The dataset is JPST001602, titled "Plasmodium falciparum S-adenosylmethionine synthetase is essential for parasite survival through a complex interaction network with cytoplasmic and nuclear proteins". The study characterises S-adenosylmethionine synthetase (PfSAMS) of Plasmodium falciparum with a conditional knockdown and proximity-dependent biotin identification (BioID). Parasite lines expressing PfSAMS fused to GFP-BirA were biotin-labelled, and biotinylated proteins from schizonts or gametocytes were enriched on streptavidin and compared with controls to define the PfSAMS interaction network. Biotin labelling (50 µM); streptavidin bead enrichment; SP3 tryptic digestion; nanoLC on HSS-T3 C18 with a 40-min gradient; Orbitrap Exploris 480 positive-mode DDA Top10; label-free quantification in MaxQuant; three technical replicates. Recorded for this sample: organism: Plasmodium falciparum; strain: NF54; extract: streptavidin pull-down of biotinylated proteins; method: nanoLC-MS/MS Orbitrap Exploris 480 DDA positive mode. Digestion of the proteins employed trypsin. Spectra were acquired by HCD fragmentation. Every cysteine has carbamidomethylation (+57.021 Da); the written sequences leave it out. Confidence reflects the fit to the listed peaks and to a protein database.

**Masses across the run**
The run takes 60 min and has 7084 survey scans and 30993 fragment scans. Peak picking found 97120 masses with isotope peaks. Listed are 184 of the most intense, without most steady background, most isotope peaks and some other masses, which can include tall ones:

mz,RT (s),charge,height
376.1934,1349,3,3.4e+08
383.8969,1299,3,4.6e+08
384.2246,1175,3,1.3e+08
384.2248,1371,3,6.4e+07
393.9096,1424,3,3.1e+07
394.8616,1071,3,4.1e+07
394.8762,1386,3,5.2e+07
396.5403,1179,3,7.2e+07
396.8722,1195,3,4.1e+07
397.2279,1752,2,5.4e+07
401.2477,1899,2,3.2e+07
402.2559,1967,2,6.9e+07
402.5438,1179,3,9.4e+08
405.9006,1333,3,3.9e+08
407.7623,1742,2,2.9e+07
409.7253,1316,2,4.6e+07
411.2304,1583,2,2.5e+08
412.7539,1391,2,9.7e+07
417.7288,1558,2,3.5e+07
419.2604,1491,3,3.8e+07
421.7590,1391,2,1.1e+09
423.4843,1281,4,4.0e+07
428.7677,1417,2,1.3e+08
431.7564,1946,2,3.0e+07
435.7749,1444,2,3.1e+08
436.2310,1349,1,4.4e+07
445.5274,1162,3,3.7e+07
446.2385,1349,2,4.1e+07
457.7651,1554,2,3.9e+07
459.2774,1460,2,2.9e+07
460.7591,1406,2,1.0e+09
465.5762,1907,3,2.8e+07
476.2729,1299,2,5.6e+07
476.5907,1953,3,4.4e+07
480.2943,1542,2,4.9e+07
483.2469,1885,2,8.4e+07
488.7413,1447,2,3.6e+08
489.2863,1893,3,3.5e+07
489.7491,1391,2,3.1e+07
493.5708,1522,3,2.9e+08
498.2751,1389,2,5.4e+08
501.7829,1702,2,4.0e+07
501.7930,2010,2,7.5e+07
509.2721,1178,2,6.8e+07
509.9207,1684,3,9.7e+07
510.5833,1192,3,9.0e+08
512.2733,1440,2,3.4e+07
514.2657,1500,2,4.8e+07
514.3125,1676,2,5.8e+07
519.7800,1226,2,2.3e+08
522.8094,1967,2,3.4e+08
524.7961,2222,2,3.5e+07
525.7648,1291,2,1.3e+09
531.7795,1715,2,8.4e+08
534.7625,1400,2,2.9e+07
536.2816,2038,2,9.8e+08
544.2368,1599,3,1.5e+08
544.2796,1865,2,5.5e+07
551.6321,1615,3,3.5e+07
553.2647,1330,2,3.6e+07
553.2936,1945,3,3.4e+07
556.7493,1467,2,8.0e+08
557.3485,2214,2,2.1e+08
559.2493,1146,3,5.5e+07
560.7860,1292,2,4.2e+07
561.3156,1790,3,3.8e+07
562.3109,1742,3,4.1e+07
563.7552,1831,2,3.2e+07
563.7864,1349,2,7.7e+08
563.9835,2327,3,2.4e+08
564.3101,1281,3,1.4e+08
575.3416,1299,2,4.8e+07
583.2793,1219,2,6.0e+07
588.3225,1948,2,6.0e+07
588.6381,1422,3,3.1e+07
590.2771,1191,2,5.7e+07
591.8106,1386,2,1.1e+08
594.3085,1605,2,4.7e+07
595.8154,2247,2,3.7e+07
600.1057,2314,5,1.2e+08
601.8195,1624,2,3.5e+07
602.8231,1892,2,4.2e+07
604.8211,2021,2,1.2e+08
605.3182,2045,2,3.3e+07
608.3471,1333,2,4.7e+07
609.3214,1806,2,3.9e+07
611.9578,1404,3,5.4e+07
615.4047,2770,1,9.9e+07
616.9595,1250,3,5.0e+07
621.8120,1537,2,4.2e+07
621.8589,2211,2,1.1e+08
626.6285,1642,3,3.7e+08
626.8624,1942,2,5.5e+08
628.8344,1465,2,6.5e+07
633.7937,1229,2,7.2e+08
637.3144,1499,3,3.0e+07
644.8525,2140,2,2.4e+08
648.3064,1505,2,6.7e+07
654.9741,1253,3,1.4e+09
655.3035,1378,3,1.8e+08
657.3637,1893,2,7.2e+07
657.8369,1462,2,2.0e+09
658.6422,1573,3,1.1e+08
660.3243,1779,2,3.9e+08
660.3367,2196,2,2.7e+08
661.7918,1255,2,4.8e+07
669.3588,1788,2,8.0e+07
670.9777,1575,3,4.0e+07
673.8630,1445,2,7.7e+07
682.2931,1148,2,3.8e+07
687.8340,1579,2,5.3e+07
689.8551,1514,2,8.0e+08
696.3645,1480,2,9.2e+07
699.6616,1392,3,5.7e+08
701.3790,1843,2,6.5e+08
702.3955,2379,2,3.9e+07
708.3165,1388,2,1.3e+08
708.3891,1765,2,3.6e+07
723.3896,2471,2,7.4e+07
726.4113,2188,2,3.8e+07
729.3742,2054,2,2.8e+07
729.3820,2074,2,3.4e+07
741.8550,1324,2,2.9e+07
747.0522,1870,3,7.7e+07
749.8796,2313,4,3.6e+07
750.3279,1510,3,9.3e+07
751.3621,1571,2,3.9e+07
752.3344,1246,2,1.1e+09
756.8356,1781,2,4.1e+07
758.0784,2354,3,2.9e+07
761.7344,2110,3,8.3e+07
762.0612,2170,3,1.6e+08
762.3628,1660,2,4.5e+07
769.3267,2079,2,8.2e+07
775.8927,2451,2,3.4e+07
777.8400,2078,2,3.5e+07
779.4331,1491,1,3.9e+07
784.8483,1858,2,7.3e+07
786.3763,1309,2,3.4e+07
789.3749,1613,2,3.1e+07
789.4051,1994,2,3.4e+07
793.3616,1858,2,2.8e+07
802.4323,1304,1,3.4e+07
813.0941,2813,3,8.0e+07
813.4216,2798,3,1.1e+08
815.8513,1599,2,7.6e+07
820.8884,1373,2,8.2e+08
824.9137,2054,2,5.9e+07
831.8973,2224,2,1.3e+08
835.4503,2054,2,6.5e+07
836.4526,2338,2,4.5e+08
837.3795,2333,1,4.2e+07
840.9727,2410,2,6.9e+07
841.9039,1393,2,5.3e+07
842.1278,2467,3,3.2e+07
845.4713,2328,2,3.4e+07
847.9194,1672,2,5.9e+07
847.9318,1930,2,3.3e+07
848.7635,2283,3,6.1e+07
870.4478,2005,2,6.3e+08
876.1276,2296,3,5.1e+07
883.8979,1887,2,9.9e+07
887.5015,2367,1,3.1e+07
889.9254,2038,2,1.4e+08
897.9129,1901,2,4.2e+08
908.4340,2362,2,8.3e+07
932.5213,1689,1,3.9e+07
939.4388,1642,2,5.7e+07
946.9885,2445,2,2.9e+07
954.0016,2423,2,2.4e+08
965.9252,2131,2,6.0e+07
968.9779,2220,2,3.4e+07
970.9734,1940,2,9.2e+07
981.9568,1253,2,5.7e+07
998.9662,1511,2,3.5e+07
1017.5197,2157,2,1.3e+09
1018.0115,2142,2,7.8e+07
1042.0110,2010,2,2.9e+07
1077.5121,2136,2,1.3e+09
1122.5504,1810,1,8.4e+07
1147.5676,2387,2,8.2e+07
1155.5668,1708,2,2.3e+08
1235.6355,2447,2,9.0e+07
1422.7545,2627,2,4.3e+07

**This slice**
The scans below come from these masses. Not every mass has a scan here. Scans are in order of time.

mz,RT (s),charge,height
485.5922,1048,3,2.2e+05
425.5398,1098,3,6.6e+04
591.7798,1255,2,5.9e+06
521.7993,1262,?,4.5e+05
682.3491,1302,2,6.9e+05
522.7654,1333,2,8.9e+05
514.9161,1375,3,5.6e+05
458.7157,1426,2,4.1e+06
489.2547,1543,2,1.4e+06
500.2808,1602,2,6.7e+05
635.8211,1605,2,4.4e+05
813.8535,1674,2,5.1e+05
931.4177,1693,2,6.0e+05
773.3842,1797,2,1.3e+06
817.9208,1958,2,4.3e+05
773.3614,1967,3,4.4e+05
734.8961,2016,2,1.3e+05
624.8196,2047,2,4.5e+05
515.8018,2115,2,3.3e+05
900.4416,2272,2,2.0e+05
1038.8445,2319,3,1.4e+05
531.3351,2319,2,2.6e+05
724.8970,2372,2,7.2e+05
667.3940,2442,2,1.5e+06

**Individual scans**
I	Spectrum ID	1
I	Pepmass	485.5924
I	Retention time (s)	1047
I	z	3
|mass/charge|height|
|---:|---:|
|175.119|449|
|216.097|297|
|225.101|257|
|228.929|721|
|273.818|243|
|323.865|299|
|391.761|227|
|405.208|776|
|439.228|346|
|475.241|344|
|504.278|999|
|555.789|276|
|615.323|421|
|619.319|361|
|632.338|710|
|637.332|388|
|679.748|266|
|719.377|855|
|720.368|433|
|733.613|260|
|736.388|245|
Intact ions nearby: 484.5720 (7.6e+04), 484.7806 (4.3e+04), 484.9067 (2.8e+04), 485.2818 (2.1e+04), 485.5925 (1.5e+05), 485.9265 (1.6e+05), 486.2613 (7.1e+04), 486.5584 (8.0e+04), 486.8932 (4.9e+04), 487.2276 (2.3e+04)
Likeliest peptide: ITHSPTVSQVTER
Confidence: 99%
Peak annotations: 175.119 = y1, 405.208 = y3, 504.278 = y4, 632.338 = y5, 719.377 = y6, 439.228 = b4, 637.332 = b6, 736.388 = b7, 619.319 = b6-18, 216.097 = SQ internal, 225.101 = HS internal

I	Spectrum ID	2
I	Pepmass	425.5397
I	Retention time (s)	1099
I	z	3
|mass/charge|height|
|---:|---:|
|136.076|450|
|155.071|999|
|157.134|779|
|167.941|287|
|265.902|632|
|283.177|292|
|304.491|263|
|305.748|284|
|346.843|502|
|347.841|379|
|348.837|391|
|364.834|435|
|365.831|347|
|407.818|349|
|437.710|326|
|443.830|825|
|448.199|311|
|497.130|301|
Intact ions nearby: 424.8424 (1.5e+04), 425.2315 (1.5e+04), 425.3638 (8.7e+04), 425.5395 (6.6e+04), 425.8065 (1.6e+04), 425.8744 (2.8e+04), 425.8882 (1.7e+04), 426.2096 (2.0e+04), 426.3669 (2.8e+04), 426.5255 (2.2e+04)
Likeliest peptide: unknown

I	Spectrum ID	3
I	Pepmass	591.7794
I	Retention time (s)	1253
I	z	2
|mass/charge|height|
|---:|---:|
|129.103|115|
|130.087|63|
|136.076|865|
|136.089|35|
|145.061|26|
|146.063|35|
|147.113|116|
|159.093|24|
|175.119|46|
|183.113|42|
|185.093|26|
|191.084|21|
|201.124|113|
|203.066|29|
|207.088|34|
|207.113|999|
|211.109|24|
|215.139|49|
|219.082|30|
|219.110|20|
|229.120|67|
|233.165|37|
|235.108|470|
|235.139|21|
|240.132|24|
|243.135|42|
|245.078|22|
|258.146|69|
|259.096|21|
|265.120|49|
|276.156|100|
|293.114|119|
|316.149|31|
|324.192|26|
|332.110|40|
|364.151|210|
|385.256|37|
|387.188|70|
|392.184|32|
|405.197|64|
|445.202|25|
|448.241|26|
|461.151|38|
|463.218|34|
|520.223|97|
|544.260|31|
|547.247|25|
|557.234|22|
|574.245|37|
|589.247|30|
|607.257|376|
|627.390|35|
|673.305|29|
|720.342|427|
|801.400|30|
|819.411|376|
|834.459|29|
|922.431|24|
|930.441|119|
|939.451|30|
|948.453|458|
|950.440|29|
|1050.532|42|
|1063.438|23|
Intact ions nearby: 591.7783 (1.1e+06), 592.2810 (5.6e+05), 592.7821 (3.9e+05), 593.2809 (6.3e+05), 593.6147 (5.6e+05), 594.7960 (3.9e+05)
Likeliest peptide: AYEVLSDEEK
Confidence: 99%
Peak annotations: 147.113 = y1, 276.156 = y2, 405.197 = y3, 520.223 = y4, 607.257 = y5, 720.342 = y6, 819.411 = y7, 948.453 = y8, 235.108 = b2, 364.151 = b3, 463.218 = b4, 129.103 = y1-18, 130.087 = y1-17, 258.146 = y2-18, 387.188 = y3-18, 589.247 = y5-18, 801.400 = y7-18, 930.441 = y8-18, 207.113 = a2, 183.113 = LS-18 internal, 201.124 = LS internal, 203.066 = SD internal, 211.109 = EV-18 internal, 229.120 = EV internal, 245.078 = DE internal, 265.120 = YE-28 internal, 293.114 = YE internal, 316.149 = LSD internal, 332.110 = SDE internal, 392.184 = YEV internal, 461.151 = SDEE internal, 136.076 = immonium Y

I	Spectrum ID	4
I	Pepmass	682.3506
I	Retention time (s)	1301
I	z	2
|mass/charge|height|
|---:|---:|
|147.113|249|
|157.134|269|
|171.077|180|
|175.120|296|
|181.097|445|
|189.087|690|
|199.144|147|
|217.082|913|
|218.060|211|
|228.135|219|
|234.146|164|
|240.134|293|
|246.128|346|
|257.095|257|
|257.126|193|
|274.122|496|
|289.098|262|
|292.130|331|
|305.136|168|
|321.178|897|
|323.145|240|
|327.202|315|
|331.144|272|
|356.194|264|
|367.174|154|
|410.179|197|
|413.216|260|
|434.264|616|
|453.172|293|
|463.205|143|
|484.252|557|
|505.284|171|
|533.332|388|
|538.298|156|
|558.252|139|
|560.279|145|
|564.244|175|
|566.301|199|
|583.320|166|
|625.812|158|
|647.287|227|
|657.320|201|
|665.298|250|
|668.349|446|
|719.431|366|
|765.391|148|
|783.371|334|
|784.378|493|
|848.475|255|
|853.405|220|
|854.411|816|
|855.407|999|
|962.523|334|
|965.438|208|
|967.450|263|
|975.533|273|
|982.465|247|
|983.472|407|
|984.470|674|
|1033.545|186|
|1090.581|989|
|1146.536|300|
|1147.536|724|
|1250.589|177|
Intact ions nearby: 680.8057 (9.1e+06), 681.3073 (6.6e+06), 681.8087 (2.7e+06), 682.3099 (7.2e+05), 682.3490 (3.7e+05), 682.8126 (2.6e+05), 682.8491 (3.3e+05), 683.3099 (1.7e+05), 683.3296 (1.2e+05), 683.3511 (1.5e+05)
Likeliest peptide: LCGANESVVISSK
Confidence: 99%
Peak annotations: 147.113 = y1, 234.146 = y2, 321.178 = y3, 434.264 = y4, 533.332 = y5, 719.431 = y7, 848.475 = y8, 962.523 = y9, 1033.545 = y10, 1090.581 = y11, 1250.589 = y12, 625.812 = y12^2, 274.122 = b2, 331.144 = b3, 246.128 = a2, 289.098 = CGA internal

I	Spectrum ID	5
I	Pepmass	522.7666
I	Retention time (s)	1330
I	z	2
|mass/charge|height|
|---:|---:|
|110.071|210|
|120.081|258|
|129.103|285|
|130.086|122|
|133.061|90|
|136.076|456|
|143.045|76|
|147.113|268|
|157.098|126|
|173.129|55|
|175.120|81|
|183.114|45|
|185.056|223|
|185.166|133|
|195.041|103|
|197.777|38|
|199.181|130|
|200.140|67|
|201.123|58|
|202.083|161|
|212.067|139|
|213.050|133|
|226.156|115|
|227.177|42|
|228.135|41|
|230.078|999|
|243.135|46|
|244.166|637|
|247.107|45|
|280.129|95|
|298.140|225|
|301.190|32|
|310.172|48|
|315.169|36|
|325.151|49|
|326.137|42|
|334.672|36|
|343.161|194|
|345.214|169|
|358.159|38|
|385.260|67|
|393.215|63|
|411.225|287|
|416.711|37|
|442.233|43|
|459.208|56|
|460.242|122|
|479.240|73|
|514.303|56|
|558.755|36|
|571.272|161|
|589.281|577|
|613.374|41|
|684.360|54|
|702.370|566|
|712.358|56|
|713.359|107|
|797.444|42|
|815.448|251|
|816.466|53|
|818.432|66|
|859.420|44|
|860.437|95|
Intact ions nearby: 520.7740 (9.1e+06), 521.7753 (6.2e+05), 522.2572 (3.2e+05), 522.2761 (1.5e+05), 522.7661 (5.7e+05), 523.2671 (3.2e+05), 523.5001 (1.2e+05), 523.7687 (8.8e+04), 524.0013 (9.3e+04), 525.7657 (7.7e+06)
Likeliest peptide: DNLIEDTPK
Confidence: 99%
Peak annotations: 147.113 = y1, 244.166 = y2, 345.214 = y3, 460.242 = y4, 589.281 = y5, 702.370 = y6, 815.448 = y7, 230.078 = b2, 343.161 = b3, 129.103 = y1-18, 130.086 = y1-17, 226.156 = y2-18, 442.233 = y4-18, 571.272 = y5-18, 684.360 = y6-18, 797.444 = y7-18, 212.067 = b2-18, 213.050 = b2-17, 325.151 = b3-18, 326.137 = b3-17, 202.083 = a2, 315.169 = a3, 199.181 = LI-28 internal, 200.140 = NL-28 internal, 227.177 = LI internal, 228.135 = NL internal, 243.135 = IE internal, 358.159 = IED internal, 459.208 = IEDT internal

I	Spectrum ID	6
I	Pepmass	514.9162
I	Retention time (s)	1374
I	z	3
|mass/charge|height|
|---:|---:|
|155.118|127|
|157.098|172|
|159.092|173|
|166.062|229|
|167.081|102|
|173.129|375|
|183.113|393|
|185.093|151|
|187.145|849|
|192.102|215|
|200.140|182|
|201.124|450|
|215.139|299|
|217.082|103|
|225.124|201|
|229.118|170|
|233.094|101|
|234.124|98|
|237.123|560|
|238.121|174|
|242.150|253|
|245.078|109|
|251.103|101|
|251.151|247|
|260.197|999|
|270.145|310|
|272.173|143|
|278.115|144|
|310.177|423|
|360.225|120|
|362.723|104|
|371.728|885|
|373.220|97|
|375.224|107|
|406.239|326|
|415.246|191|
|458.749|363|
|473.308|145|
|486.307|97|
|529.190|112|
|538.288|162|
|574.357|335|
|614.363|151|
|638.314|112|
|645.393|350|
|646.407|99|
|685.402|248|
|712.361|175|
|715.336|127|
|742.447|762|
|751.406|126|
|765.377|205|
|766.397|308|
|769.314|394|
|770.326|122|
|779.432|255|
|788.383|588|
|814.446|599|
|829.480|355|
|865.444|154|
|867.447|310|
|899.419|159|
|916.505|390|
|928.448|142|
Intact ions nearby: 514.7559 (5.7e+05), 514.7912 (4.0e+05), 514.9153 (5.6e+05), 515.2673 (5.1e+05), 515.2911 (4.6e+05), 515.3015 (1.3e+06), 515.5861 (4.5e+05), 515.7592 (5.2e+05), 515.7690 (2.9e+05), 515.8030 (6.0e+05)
Likeliest peptide: LDEEKNEDIFYK
Confidence: 90%
Peak annotations: 310.177 = y2, 928.448 = y7, 715.336 = y11^2, 229.118 = b2, 201.124 = a2

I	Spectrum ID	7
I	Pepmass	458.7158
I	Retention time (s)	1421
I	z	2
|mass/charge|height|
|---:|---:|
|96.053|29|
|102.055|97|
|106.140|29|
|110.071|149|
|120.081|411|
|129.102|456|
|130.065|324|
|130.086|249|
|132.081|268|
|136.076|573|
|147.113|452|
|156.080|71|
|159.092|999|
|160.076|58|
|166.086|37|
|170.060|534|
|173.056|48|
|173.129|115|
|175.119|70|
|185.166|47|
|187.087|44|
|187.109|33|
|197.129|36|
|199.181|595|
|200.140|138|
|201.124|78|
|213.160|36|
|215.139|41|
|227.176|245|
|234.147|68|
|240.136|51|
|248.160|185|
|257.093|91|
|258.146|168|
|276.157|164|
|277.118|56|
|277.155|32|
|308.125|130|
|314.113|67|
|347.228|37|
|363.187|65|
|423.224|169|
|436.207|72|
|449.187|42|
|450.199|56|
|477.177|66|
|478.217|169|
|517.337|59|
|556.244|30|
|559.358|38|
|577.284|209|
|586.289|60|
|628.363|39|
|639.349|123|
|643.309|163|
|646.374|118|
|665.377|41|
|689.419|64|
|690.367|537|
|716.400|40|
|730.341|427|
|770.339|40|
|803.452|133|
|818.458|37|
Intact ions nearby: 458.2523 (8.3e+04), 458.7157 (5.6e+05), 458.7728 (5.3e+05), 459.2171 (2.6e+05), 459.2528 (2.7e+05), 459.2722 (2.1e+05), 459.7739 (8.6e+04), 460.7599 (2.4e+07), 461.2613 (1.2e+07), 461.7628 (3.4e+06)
Likeliest peptide: WSGYFEK
Confidence: 99%
Peak annotations: 147.113 = y1, 276.157 = y2, 423.224 = y3, 586.289 = y4, 643.309 = y5, 730.341 = y6, 129.102 = y1-18, 130.086 = y1-17, 258.146 = y2-18, 450.199 = precursor-17^2, 308.125 = SGY internal, 102.055 = immonium E, 120.081 = immonium F, 136.076 = immonium Y, 159.092 = immonium W

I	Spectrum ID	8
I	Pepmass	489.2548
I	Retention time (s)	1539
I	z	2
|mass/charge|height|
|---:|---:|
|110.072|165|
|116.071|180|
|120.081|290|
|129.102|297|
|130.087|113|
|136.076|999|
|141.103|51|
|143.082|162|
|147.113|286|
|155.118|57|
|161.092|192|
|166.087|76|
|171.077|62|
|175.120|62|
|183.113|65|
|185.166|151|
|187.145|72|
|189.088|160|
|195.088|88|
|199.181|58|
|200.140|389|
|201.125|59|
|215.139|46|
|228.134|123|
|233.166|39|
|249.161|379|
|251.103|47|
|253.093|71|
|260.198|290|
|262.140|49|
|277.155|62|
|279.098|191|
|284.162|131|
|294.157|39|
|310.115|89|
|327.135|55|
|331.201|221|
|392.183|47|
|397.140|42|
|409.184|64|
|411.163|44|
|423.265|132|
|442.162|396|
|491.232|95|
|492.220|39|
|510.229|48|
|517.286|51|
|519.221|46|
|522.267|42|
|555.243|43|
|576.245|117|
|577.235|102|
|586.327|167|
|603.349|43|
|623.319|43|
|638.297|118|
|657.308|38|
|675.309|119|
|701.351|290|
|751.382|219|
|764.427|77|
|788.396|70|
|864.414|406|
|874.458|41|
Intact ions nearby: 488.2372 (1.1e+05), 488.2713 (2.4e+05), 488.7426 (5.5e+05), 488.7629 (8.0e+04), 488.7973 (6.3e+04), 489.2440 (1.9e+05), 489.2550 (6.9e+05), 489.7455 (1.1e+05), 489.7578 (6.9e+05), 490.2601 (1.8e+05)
Likeliest peptide: IYDYYLK
Confidence: 90%
Alternatives: LYDYYLK (confidence 5%)
Peak annotations, taking the likeliest candidate: 147.113 = y1, 260.198 = y2, 423.265 = y3, 586.327 = y4, 701.351 = y5, 864.414 = y6, 277.155 = b2, 392.183 = b3, 555.243 = b4, 129.102 = y1-18, 130.087 = y1-17, 249.161 = a2, 442.162 = YDY internal, 136.076 = immonium Y

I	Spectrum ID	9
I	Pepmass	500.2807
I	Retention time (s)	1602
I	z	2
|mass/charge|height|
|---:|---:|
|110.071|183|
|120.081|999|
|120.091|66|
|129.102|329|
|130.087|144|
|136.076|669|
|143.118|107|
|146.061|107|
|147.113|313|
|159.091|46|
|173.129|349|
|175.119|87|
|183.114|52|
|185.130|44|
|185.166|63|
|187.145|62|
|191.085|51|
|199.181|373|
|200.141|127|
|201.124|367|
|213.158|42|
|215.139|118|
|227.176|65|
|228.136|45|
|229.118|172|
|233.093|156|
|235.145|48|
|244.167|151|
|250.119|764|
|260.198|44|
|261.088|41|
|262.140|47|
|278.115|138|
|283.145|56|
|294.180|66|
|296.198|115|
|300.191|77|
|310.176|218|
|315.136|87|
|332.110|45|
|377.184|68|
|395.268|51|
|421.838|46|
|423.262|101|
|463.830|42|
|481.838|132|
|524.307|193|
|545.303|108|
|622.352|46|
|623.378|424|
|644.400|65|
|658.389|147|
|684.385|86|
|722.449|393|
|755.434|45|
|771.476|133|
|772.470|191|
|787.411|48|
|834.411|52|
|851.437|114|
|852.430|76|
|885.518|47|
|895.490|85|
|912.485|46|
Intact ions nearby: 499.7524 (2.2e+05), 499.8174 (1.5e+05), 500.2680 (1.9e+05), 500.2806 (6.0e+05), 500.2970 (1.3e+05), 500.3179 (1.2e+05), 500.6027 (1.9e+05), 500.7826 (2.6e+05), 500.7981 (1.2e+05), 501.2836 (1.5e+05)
Likeliest peptide: NYVVTLYK
Confidence: 99%
Peak annotations: 147.113 = y1, 310.176 = y2, 423.262 = y3, 524.307 = y4, 623.378 = y5, 722.449 = y6, 885.518 = y7, 278.115 = b2, 377.184 = b3, 129.102 = y1-18, 130.087 = y1-17, 261.088 = b2-17, 250.119 = a2, 300.191 = VVT internal, 136.076 = immonium Y

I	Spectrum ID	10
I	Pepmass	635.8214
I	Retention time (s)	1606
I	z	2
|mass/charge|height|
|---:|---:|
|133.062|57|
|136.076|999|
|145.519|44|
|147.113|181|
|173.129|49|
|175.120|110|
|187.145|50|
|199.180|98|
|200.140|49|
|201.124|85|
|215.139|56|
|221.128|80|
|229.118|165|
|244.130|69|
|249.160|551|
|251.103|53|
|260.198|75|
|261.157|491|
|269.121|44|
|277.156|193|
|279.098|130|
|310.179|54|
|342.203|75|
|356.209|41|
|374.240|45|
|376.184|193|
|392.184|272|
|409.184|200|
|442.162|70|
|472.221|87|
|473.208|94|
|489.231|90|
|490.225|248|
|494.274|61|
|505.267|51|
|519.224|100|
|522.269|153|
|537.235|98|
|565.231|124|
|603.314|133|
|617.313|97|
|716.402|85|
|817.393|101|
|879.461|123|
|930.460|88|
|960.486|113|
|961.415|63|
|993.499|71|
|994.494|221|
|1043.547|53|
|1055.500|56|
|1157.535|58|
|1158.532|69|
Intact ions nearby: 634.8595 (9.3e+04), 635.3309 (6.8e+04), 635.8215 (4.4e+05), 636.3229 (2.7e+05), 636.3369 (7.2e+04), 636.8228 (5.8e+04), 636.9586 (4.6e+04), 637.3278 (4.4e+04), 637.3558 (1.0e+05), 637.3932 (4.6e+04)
Likeliest peptide: IYDYLINN[Deamidated]NK
Confidence: 95%
Peak annotations: 147.113 = y1, 261.157 = y2, 376.184 = y3, 490.225 = y4, 603.314 = y5, 716.402 = y6, 879.461 = y7, 994.494 = y8, 1157.535 = y9, 277.156 = b2, 392.184 = b3, 244.130 = y2-17, 473.208 = y4-17, 489.231 = y8-17^2, 537.235 = b4-18, 249.160 = a2, 251.103 = YD-28 internal, 279.098 = YD internal, 442.162 = YDY internal, 505.267 = DYLI internal, 136.076 = immonium Y, 1158.532 = y9 iso1

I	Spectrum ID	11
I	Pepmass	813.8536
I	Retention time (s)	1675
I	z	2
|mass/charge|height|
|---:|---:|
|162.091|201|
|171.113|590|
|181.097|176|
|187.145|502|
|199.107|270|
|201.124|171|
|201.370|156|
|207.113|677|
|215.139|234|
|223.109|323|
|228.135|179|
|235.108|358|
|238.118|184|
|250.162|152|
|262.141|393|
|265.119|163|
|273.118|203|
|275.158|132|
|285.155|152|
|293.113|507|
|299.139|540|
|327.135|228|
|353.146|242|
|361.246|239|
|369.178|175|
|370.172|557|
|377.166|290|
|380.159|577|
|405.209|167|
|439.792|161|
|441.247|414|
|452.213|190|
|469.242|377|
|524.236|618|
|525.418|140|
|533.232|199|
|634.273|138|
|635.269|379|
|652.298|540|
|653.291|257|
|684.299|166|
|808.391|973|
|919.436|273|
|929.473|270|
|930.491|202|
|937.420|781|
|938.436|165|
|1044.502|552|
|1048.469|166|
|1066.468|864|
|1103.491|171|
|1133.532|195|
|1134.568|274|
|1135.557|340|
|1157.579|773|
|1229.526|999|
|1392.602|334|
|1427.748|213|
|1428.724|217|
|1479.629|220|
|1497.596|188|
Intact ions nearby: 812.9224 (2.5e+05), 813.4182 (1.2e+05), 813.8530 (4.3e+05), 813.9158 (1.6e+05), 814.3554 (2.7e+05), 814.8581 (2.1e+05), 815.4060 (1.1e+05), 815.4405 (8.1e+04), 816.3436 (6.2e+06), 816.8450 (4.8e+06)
Likeliest peptide: FSYYEEGVQFDDK
Confidence: 99%
Peak annotations: 262.141 = y2, 377.166 = y3, 524.236 = y4, 652.298 = y5, 808.391 = y7, 937.420 = y8, 1066.468 = y9, 1229.526 = y10, 1392.602 = y11, 1479.629 = y12, 235.108 = b2, 634.273 = y5-18, 635.269 = y5-17, 1048.469 = y9-18, 380.159 = b3-18, 207.113 = a2, 370.172 = a3, 228.135 = VQ internal, 265.119 = YE-28 internal, 285.155 = GVQ internal, 293.113 = YE internal, 299.139 = YY-28 internal, 327.135 = YY internal

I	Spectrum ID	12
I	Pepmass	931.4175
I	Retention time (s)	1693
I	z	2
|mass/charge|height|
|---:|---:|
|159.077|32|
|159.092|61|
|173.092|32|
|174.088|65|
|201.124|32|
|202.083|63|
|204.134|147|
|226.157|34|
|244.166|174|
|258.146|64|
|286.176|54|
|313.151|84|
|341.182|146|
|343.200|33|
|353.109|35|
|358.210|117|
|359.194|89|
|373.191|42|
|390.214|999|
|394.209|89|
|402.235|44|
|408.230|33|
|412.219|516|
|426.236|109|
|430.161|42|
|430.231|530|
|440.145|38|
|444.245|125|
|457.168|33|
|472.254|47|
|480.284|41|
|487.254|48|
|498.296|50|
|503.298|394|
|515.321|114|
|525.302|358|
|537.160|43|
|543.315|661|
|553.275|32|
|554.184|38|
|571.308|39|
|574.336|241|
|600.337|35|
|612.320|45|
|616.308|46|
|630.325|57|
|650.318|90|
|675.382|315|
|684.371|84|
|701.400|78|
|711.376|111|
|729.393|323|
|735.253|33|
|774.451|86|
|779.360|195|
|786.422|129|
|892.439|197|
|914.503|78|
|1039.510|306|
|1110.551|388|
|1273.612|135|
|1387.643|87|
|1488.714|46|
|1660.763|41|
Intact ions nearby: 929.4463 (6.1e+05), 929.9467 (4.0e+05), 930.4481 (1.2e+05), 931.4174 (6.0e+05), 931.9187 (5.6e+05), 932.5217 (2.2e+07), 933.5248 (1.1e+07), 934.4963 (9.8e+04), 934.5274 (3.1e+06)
Likeliest peptide: NSN[Deamidated]GTNYAFIEYENPK
Confidence: 90%
Peak annotations: 244.166 = y2, 358.210 = y3, 487.254 = y4, 650.318 = y5, 779.360 = y6, 892.439 = y7, 1039.510 = y8, 1110.551 = y9, 1273.612 = y10, 1387.643 = y11, 1488.714 = y12, 1660.763 = y14, 202.083 = b2, 226.157 = y2-18, 341.182 = y3-17, 457.168 = b5-18, 735.253 = b7-17, 174.088 = a2

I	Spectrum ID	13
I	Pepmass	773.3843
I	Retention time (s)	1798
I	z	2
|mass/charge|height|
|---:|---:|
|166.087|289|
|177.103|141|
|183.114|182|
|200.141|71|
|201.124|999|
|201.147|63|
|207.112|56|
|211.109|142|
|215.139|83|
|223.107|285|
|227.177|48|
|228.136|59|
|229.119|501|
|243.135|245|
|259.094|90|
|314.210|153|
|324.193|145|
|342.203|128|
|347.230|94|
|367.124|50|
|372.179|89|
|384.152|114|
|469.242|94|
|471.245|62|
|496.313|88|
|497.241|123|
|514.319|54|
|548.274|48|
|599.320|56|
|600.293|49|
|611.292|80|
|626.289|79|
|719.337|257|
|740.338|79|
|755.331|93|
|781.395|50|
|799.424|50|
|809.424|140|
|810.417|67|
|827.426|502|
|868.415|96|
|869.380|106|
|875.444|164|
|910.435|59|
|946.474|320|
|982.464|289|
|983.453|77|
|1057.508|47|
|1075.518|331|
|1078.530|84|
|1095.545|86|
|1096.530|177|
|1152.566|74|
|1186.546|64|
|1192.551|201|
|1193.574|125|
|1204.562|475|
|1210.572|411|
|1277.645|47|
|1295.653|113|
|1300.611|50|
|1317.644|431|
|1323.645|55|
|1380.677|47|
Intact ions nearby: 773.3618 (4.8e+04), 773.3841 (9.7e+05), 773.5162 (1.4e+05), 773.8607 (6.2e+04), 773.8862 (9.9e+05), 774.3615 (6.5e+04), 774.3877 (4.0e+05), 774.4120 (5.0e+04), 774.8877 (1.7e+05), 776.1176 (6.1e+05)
Likeliest peptide: EVLEEARPGDNIGF
Confidence: 99%
Peak annotations: 166.087 = y1, 223.107 = y2, 719.337 = y7, 875.444 = y8, 946.474 = y9, 1075.518 = y10, 1204.562 = y11, 1317.644 = y12, 229.119 = b2, 342.203 = b3, 471.245 = b4, 600.293 = b5, 827.426 = b7, 1096.530 = b10, 1210.572 = b11, 1323.645 = b12, 1380.677 = b13, 1057.508 = y10-18, 1186.546 = y11-18, 1300.611 = y12-17, 211.109 = b2-18, 324.193 = b3-18, 809.424 = b7-18, 1192.551 = b11-18, 201.124 = a2, 314.210 = a3, 1295.653 = a12, 200.141 = NI-28 internal, 215.139 = LE-28 internal, 228.136 = NI internal, 243.135 = LE internal, 259.094 = EE internal, 372.179 = LEE internal, 384.152 = PGDN internal

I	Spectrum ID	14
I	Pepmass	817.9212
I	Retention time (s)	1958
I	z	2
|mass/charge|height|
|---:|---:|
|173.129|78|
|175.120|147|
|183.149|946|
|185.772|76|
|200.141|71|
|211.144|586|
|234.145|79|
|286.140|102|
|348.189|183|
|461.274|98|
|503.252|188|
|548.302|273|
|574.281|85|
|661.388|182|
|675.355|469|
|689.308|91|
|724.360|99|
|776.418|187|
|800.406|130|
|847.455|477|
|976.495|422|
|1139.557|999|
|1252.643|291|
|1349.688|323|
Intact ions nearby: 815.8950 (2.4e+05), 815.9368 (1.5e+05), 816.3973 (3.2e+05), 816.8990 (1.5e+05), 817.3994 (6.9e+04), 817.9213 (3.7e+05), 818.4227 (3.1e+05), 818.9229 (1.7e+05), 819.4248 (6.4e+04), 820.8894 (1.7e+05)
Likeliest peptide: GDIPLYEADLSINSK
Confidence: 99%
Peak annotations: 234.145 = y2, 348.189 = y3, 461.274 = y4, 548.302 = y5, 661.388 = y6, 776.418 = y7, 847.455 = y8, 976.495 = y9, 1139.557 = y10, 1252.643 = y11, 1349.688 = y12, 675.355 = y12^2, 286.140 = b3, 183.149 = IP-28 internal, 211.144 = IP internal, 503.252 = PLYE internal

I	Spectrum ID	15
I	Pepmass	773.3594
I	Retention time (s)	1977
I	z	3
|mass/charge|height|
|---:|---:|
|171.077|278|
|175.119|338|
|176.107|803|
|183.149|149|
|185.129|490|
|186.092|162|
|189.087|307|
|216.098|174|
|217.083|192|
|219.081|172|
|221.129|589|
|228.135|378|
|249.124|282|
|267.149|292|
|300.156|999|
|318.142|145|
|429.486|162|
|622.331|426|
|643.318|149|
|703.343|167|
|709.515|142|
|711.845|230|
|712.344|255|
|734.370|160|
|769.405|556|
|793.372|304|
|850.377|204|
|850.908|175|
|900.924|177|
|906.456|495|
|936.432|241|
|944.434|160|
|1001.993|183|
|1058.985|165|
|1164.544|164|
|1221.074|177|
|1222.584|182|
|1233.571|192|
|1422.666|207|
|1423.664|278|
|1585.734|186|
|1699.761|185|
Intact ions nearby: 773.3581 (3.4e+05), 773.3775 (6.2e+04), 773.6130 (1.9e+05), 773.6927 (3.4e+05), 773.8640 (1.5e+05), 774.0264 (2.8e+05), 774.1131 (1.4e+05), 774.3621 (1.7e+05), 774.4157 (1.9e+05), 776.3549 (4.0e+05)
Likeliest peptide: AIDMSTNYNSDSLHFSNVFR
Confidence: 99%
Peak annotations: 175.119 = y1, 622.331 = y5, 769.405 = y6, 906.456 = y7, 1422.666 = y12, 711.845 = y12^2, 1585.734 = y13, 793.372 = y13^2, 1699.761 = y14, 900.924 = y15^2, 944.434 = y16^2, 185.129 = b2, 300.156 = b3, 171.077 = ST-18 internal, 189.087 = ST internal, 216.098 = TN internal, 219.081 = MS internal, 712.344 = y12^2 iso1, 1423.664 = y12 iso1

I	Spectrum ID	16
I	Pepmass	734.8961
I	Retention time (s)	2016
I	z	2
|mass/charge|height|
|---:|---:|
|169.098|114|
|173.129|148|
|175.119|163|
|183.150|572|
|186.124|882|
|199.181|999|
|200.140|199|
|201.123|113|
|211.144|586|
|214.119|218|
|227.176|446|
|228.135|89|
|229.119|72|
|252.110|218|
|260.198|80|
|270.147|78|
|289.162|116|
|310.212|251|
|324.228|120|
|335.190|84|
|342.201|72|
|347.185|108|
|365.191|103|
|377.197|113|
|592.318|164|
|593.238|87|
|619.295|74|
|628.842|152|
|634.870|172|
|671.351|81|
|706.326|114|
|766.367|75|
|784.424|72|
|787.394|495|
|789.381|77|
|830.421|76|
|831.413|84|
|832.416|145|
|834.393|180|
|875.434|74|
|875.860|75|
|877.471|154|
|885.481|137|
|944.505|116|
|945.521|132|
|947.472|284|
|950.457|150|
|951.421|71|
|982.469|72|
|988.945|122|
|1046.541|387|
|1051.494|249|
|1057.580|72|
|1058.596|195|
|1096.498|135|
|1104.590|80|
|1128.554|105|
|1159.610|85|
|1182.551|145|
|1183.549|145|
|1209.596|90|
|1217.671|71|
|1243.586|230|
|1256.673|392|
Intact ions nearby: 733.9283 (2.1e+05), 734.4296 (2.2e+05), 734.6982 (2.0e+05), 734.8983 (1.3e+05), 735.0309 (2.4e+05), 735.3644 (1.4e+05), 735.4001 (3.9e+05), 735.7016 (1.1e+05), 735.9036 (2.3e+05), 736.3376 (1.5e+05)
Likeliest peptide: HNLNLPYEDLLK
Confidence: 90%
Peak annotations: 260.198 = y2, 877.471 = y7, 1104.590 = y9, 1217.671 = y10, 252.110 = b2, 365.191 = b3, 592.318 = b5, 1096.498 = b9, 1209.596 = b10, 347.185 = b3-18, 671.351 = b6-18

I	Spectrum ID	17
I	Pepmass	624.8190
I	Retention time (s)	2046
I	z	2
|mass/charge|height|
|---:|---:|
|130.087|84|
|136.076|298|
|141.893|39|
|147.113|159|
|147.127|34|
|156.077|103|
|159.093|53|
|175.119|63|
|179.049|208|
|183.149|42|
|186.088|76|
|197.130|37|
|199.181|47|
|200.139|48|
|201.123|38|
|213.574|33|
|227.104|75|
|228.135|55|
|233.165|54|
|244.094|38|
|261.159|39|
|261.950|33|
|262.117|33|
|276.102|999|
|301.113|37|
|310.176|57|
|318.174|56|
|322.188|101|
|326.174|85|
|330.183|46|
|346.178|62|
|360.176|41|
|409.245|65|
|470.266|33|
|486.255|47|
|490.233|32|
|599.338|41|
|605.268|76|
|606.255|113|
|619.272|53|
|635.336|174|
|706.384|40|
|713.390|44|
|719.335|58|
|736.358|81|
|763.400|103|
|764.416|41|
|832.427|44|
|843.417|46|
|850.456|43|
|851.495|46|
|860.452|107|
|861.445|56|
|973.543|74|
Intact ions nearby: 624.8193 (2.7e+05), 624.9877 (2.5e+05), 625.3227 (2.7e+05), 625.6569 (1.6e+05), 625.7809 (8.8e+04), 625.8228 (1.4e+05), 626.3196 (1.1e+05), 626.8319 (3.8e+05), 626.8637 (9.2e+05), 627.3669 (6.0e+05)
Likeliest peptide: KLEDINFLPC
Confidence: 99%
Peak annotations: 179.049 = y1, 276.102 = y2, 486.255 = b4, 599.338 = b5, 713.390 = b6, 860.452 = b7, 973.543 = b8, 843.417 = b7-17, 490.233 = DINF internal

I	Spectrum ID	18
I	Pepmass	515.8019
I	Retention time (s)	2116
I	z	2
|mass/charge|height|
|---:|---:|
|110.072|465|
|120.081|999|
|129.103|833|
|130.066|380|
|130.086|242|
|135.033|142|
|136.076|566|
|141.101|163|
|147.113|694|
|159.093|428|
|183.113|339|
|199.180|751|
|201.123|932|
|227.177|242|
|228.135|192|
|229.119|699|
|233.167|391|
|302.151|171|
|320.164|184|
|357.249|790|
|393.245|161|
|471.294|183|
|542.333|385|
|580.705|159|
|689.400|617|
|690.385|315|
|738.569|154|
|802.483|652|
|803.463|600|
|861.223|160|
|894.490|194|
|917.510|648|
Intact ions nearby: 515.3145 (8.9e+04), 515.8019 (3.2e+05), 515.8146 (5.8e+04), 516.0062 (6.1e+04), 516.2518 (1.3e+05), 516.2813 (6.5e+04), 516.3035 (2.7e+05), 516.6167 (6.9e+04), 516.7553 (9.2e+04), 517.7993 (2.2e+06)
Likeliest peptide: IDLFANPLK
Confidence: 99%
Peak annotations: 147.113 = y1, 357.249 = y3, 471.294 = y4, 542.333 = y5, 689.400 = y6, 802.483 = y7, 917.510 = y8, 229.119 = b2, 129.103 = y1-18, 130.086 = y1-17, 201.123 = a2, 120.081 = immonium F

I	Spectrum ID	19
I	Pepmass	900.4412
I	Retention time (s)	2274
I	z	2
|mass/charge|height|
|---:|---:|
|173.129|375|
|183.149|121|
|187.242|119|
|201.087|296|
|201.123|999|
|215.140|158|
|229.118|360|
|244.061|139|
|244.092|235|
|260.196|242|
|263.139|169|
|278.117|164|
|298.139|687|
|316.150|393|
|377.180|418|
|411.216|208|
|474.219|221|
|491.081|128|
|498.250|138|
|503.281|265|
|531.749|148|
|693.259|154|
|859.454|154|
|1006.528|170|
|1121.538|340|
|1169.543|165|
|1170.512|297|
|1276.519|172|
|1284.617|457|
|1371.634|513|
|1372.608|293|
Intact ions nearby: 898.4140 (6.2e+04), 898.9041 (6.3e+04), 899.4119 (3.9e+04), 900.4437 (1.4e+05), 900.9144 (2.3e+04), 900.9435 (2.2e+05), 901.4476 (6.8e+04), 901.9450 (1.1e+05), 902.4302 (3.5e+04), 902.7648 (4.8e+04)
Likeliest peptide: DLSLSYDFNELNEIK
Confidence: 99%
Peak annotations: 260.196 = y2, 503.281 = y4, 859.454 = y7, 1006.528 = y8, 1121.538 = y9, 1284.617 = y10, 1371.634 = y11, 229.118 = b2, 316.150 = b3, 298.139 = b3-18, 411.216 = b4-18, 498.250 = b5-18, 201.123 = a2, 244.092 = NE internal

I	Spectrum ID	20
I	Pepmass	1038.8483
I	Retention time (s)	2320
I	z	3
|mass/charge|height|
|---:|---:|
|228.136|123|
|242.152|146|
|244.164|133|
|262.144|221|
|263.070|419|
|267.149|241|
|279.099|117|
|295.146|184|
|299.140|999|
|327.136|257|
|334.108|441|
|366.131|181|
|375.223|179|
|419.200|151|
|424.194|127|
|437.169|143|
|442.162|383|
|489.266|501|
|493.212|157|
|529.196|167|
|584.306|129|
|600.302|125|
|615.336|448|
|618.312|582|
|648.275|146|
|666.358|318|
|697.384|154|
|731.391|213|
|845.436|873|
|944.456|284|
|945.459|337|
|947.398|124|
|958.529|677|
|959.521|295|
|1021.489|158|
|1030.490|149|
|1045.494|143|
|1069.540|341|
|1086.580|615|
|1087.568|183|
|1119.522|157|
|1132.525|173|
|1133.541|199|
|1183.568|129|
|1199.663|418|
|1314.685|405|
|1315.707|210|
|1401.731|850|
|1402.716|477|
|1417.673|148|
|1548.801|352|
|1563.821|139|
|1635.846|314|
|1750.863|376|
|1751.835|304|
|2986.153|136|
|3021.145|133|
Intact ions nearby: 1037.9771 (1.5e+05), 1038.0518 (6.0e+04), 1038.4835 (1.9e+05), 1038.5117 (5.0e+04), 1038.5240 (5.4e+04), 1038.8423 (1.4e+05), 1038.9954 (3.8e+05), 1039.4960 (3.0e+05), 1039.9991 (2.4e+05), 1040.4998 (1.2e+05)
Likeliest peptide: none found

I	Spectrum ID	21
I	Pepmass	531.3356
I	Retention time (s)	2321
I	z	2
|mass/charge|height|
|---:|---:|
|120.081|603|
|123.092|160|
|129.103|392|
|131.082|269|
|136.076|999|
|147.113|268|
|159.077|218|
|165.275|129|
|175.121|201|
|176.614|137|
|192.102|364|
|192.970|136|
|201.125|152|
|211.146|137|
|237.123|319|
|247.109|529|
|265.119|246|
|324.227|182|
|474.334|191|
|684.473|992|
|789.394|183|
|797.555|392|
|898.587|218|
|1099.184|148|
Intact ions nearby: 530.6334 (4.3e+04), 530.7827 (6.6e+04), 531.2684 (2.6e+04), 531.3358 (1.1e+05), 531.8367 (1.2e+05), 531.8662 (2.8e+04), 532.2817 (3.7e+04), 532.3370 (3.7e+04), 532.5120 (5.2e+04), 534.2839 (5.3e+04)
Likeliest peptide: YTLPILTLK
Confidence: 99%
Peak annotations: 147.113 = y1, 474.334 = y4, 684.473 = y6, 797.555 = y7, 898.587 = y8, 265.119 = b2, 129.103 = y1-18, 247.109 = b2-18, 237.123 = a2, 211.146 = LP internal, 324.227 = LPI internal, 136.076 = immonium Y

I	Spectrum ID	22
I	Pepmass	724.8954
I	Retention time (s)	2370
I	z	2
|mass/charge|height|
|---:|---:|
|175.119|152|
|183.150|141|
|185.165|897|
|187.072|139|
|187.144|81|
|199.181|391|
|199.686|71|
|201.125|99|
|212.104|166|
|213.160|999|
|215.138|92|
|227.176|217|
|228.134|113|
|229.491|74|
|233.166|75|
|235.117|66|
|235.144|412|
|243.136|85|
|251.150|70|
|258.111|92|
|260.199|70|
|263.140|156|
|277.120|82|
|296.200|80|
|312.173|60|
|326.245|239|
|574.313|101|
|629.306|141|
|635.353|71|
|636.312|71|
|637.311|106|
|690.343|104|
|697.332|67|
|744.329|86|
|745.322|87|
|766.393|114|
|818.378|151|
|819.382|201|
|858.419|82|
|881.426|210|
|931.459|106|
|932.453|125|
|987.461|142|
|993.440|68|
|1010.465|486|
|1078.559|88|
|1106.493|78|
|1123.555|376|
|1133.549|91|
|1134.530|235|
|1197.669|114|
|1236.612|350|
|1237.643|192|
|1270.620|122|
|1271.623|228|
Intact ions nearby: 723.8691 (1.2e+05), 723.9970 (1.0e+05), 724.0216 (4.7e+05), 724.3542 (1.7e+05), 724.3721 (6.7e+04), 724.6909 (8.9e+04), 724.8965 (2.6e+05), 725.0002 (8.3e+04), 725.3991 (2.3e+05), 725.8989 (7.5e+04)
Likeliest peptide: VIIIEDMNNFLK
Confidence: 99%
Peak annotations: 260.199 = y2, 635.353 = y5, 766.393 = y6, 881.426 = y7, 1010.465 = y8, 1123.555 = y9, 213.160 = b2, 326.245 = b3, 993.440 = y8-17, 185.165 = a2, 199.181 = II-28 internal, 215.138 = IE-28 internal, 227.176 = II internal, 243.136 = IE internal

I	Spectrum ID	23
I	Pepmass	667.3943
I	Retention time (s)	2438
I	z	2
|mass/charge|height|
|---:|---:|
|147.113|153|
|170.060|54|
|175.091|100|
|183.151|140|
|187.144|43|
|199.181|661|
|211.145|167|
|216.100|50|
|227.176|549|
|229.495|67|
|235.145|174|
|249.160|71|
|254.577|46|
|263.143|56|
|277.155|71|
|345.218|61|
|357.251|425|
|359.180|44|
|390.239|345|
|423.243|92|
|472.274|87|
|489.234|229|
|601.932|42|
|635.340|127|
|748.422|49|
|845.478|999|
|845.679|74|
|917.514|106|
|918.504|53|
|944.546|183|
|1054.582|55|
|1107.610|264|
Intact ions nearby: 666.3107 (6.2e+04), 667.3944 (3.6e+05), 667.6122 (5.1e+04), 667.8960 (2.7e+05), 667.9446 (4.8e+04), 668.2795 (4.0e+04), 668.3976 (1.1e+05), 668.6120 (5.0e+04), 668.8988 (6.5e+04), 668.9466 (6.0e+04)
Likeliest peptide: LIYVPLYDPLK
Confidence: 99%
Peak annotations: 147.113 = y1, 357.251 = y3, 472.274 = y4, 635.340 = y5, 748.422 = y6, 845.478 = y7, 423.243 = y7^2, 944.546 = y8, 1107.610 = y9, 227.176 = b2, 390.239 = b3, 199.181 = a2, 183.151 = PL-28 internal, 211.145 = PL internal, 249.160 = IY-28 internal, 277.155 = IY internal, 489.234 = PLYD internal

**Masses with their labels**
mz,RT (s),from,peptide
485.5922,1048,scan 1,ITHSPTVSQVTER
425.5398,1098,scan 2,unlabelled
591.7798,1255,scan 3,AYEVLSDEEK
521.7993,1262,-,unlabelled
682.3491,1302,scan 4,LCGANESVVISSK
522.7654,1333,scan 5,DNLIEDTPK
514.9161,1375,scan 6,LDEEKNEDIFYK
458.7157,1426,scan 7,WSGYFEK
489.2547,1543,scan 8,IYDYYLK
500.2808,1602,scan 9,NYVVTLYK
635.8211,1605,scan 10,IYDYLINN[Deamidated]NK
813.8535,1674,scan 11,FSYYEEGVQFDDK
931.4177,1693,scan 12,NSN[Deamidated]GTNYAFIEYENPK
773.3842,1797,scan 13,EVLEEARPGDNIGF
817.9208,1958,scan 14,GDIPLYEADLSINSK
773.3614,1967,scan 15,AIDMSTNYNSDSLHFSNVFR
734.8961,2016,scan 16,HNLNLPYEDLLK
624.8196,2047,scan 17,KLEDINFLPC
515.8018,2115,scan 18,IDLFANPLK
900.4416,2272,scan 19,DLSLSYDFNELNEIK
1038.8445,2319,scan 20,unlabelled
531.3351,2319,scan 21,YTLPILTLK
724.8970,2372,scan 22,VIIIEDMNNFLK
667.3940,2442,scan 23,LIYVPLYDPLK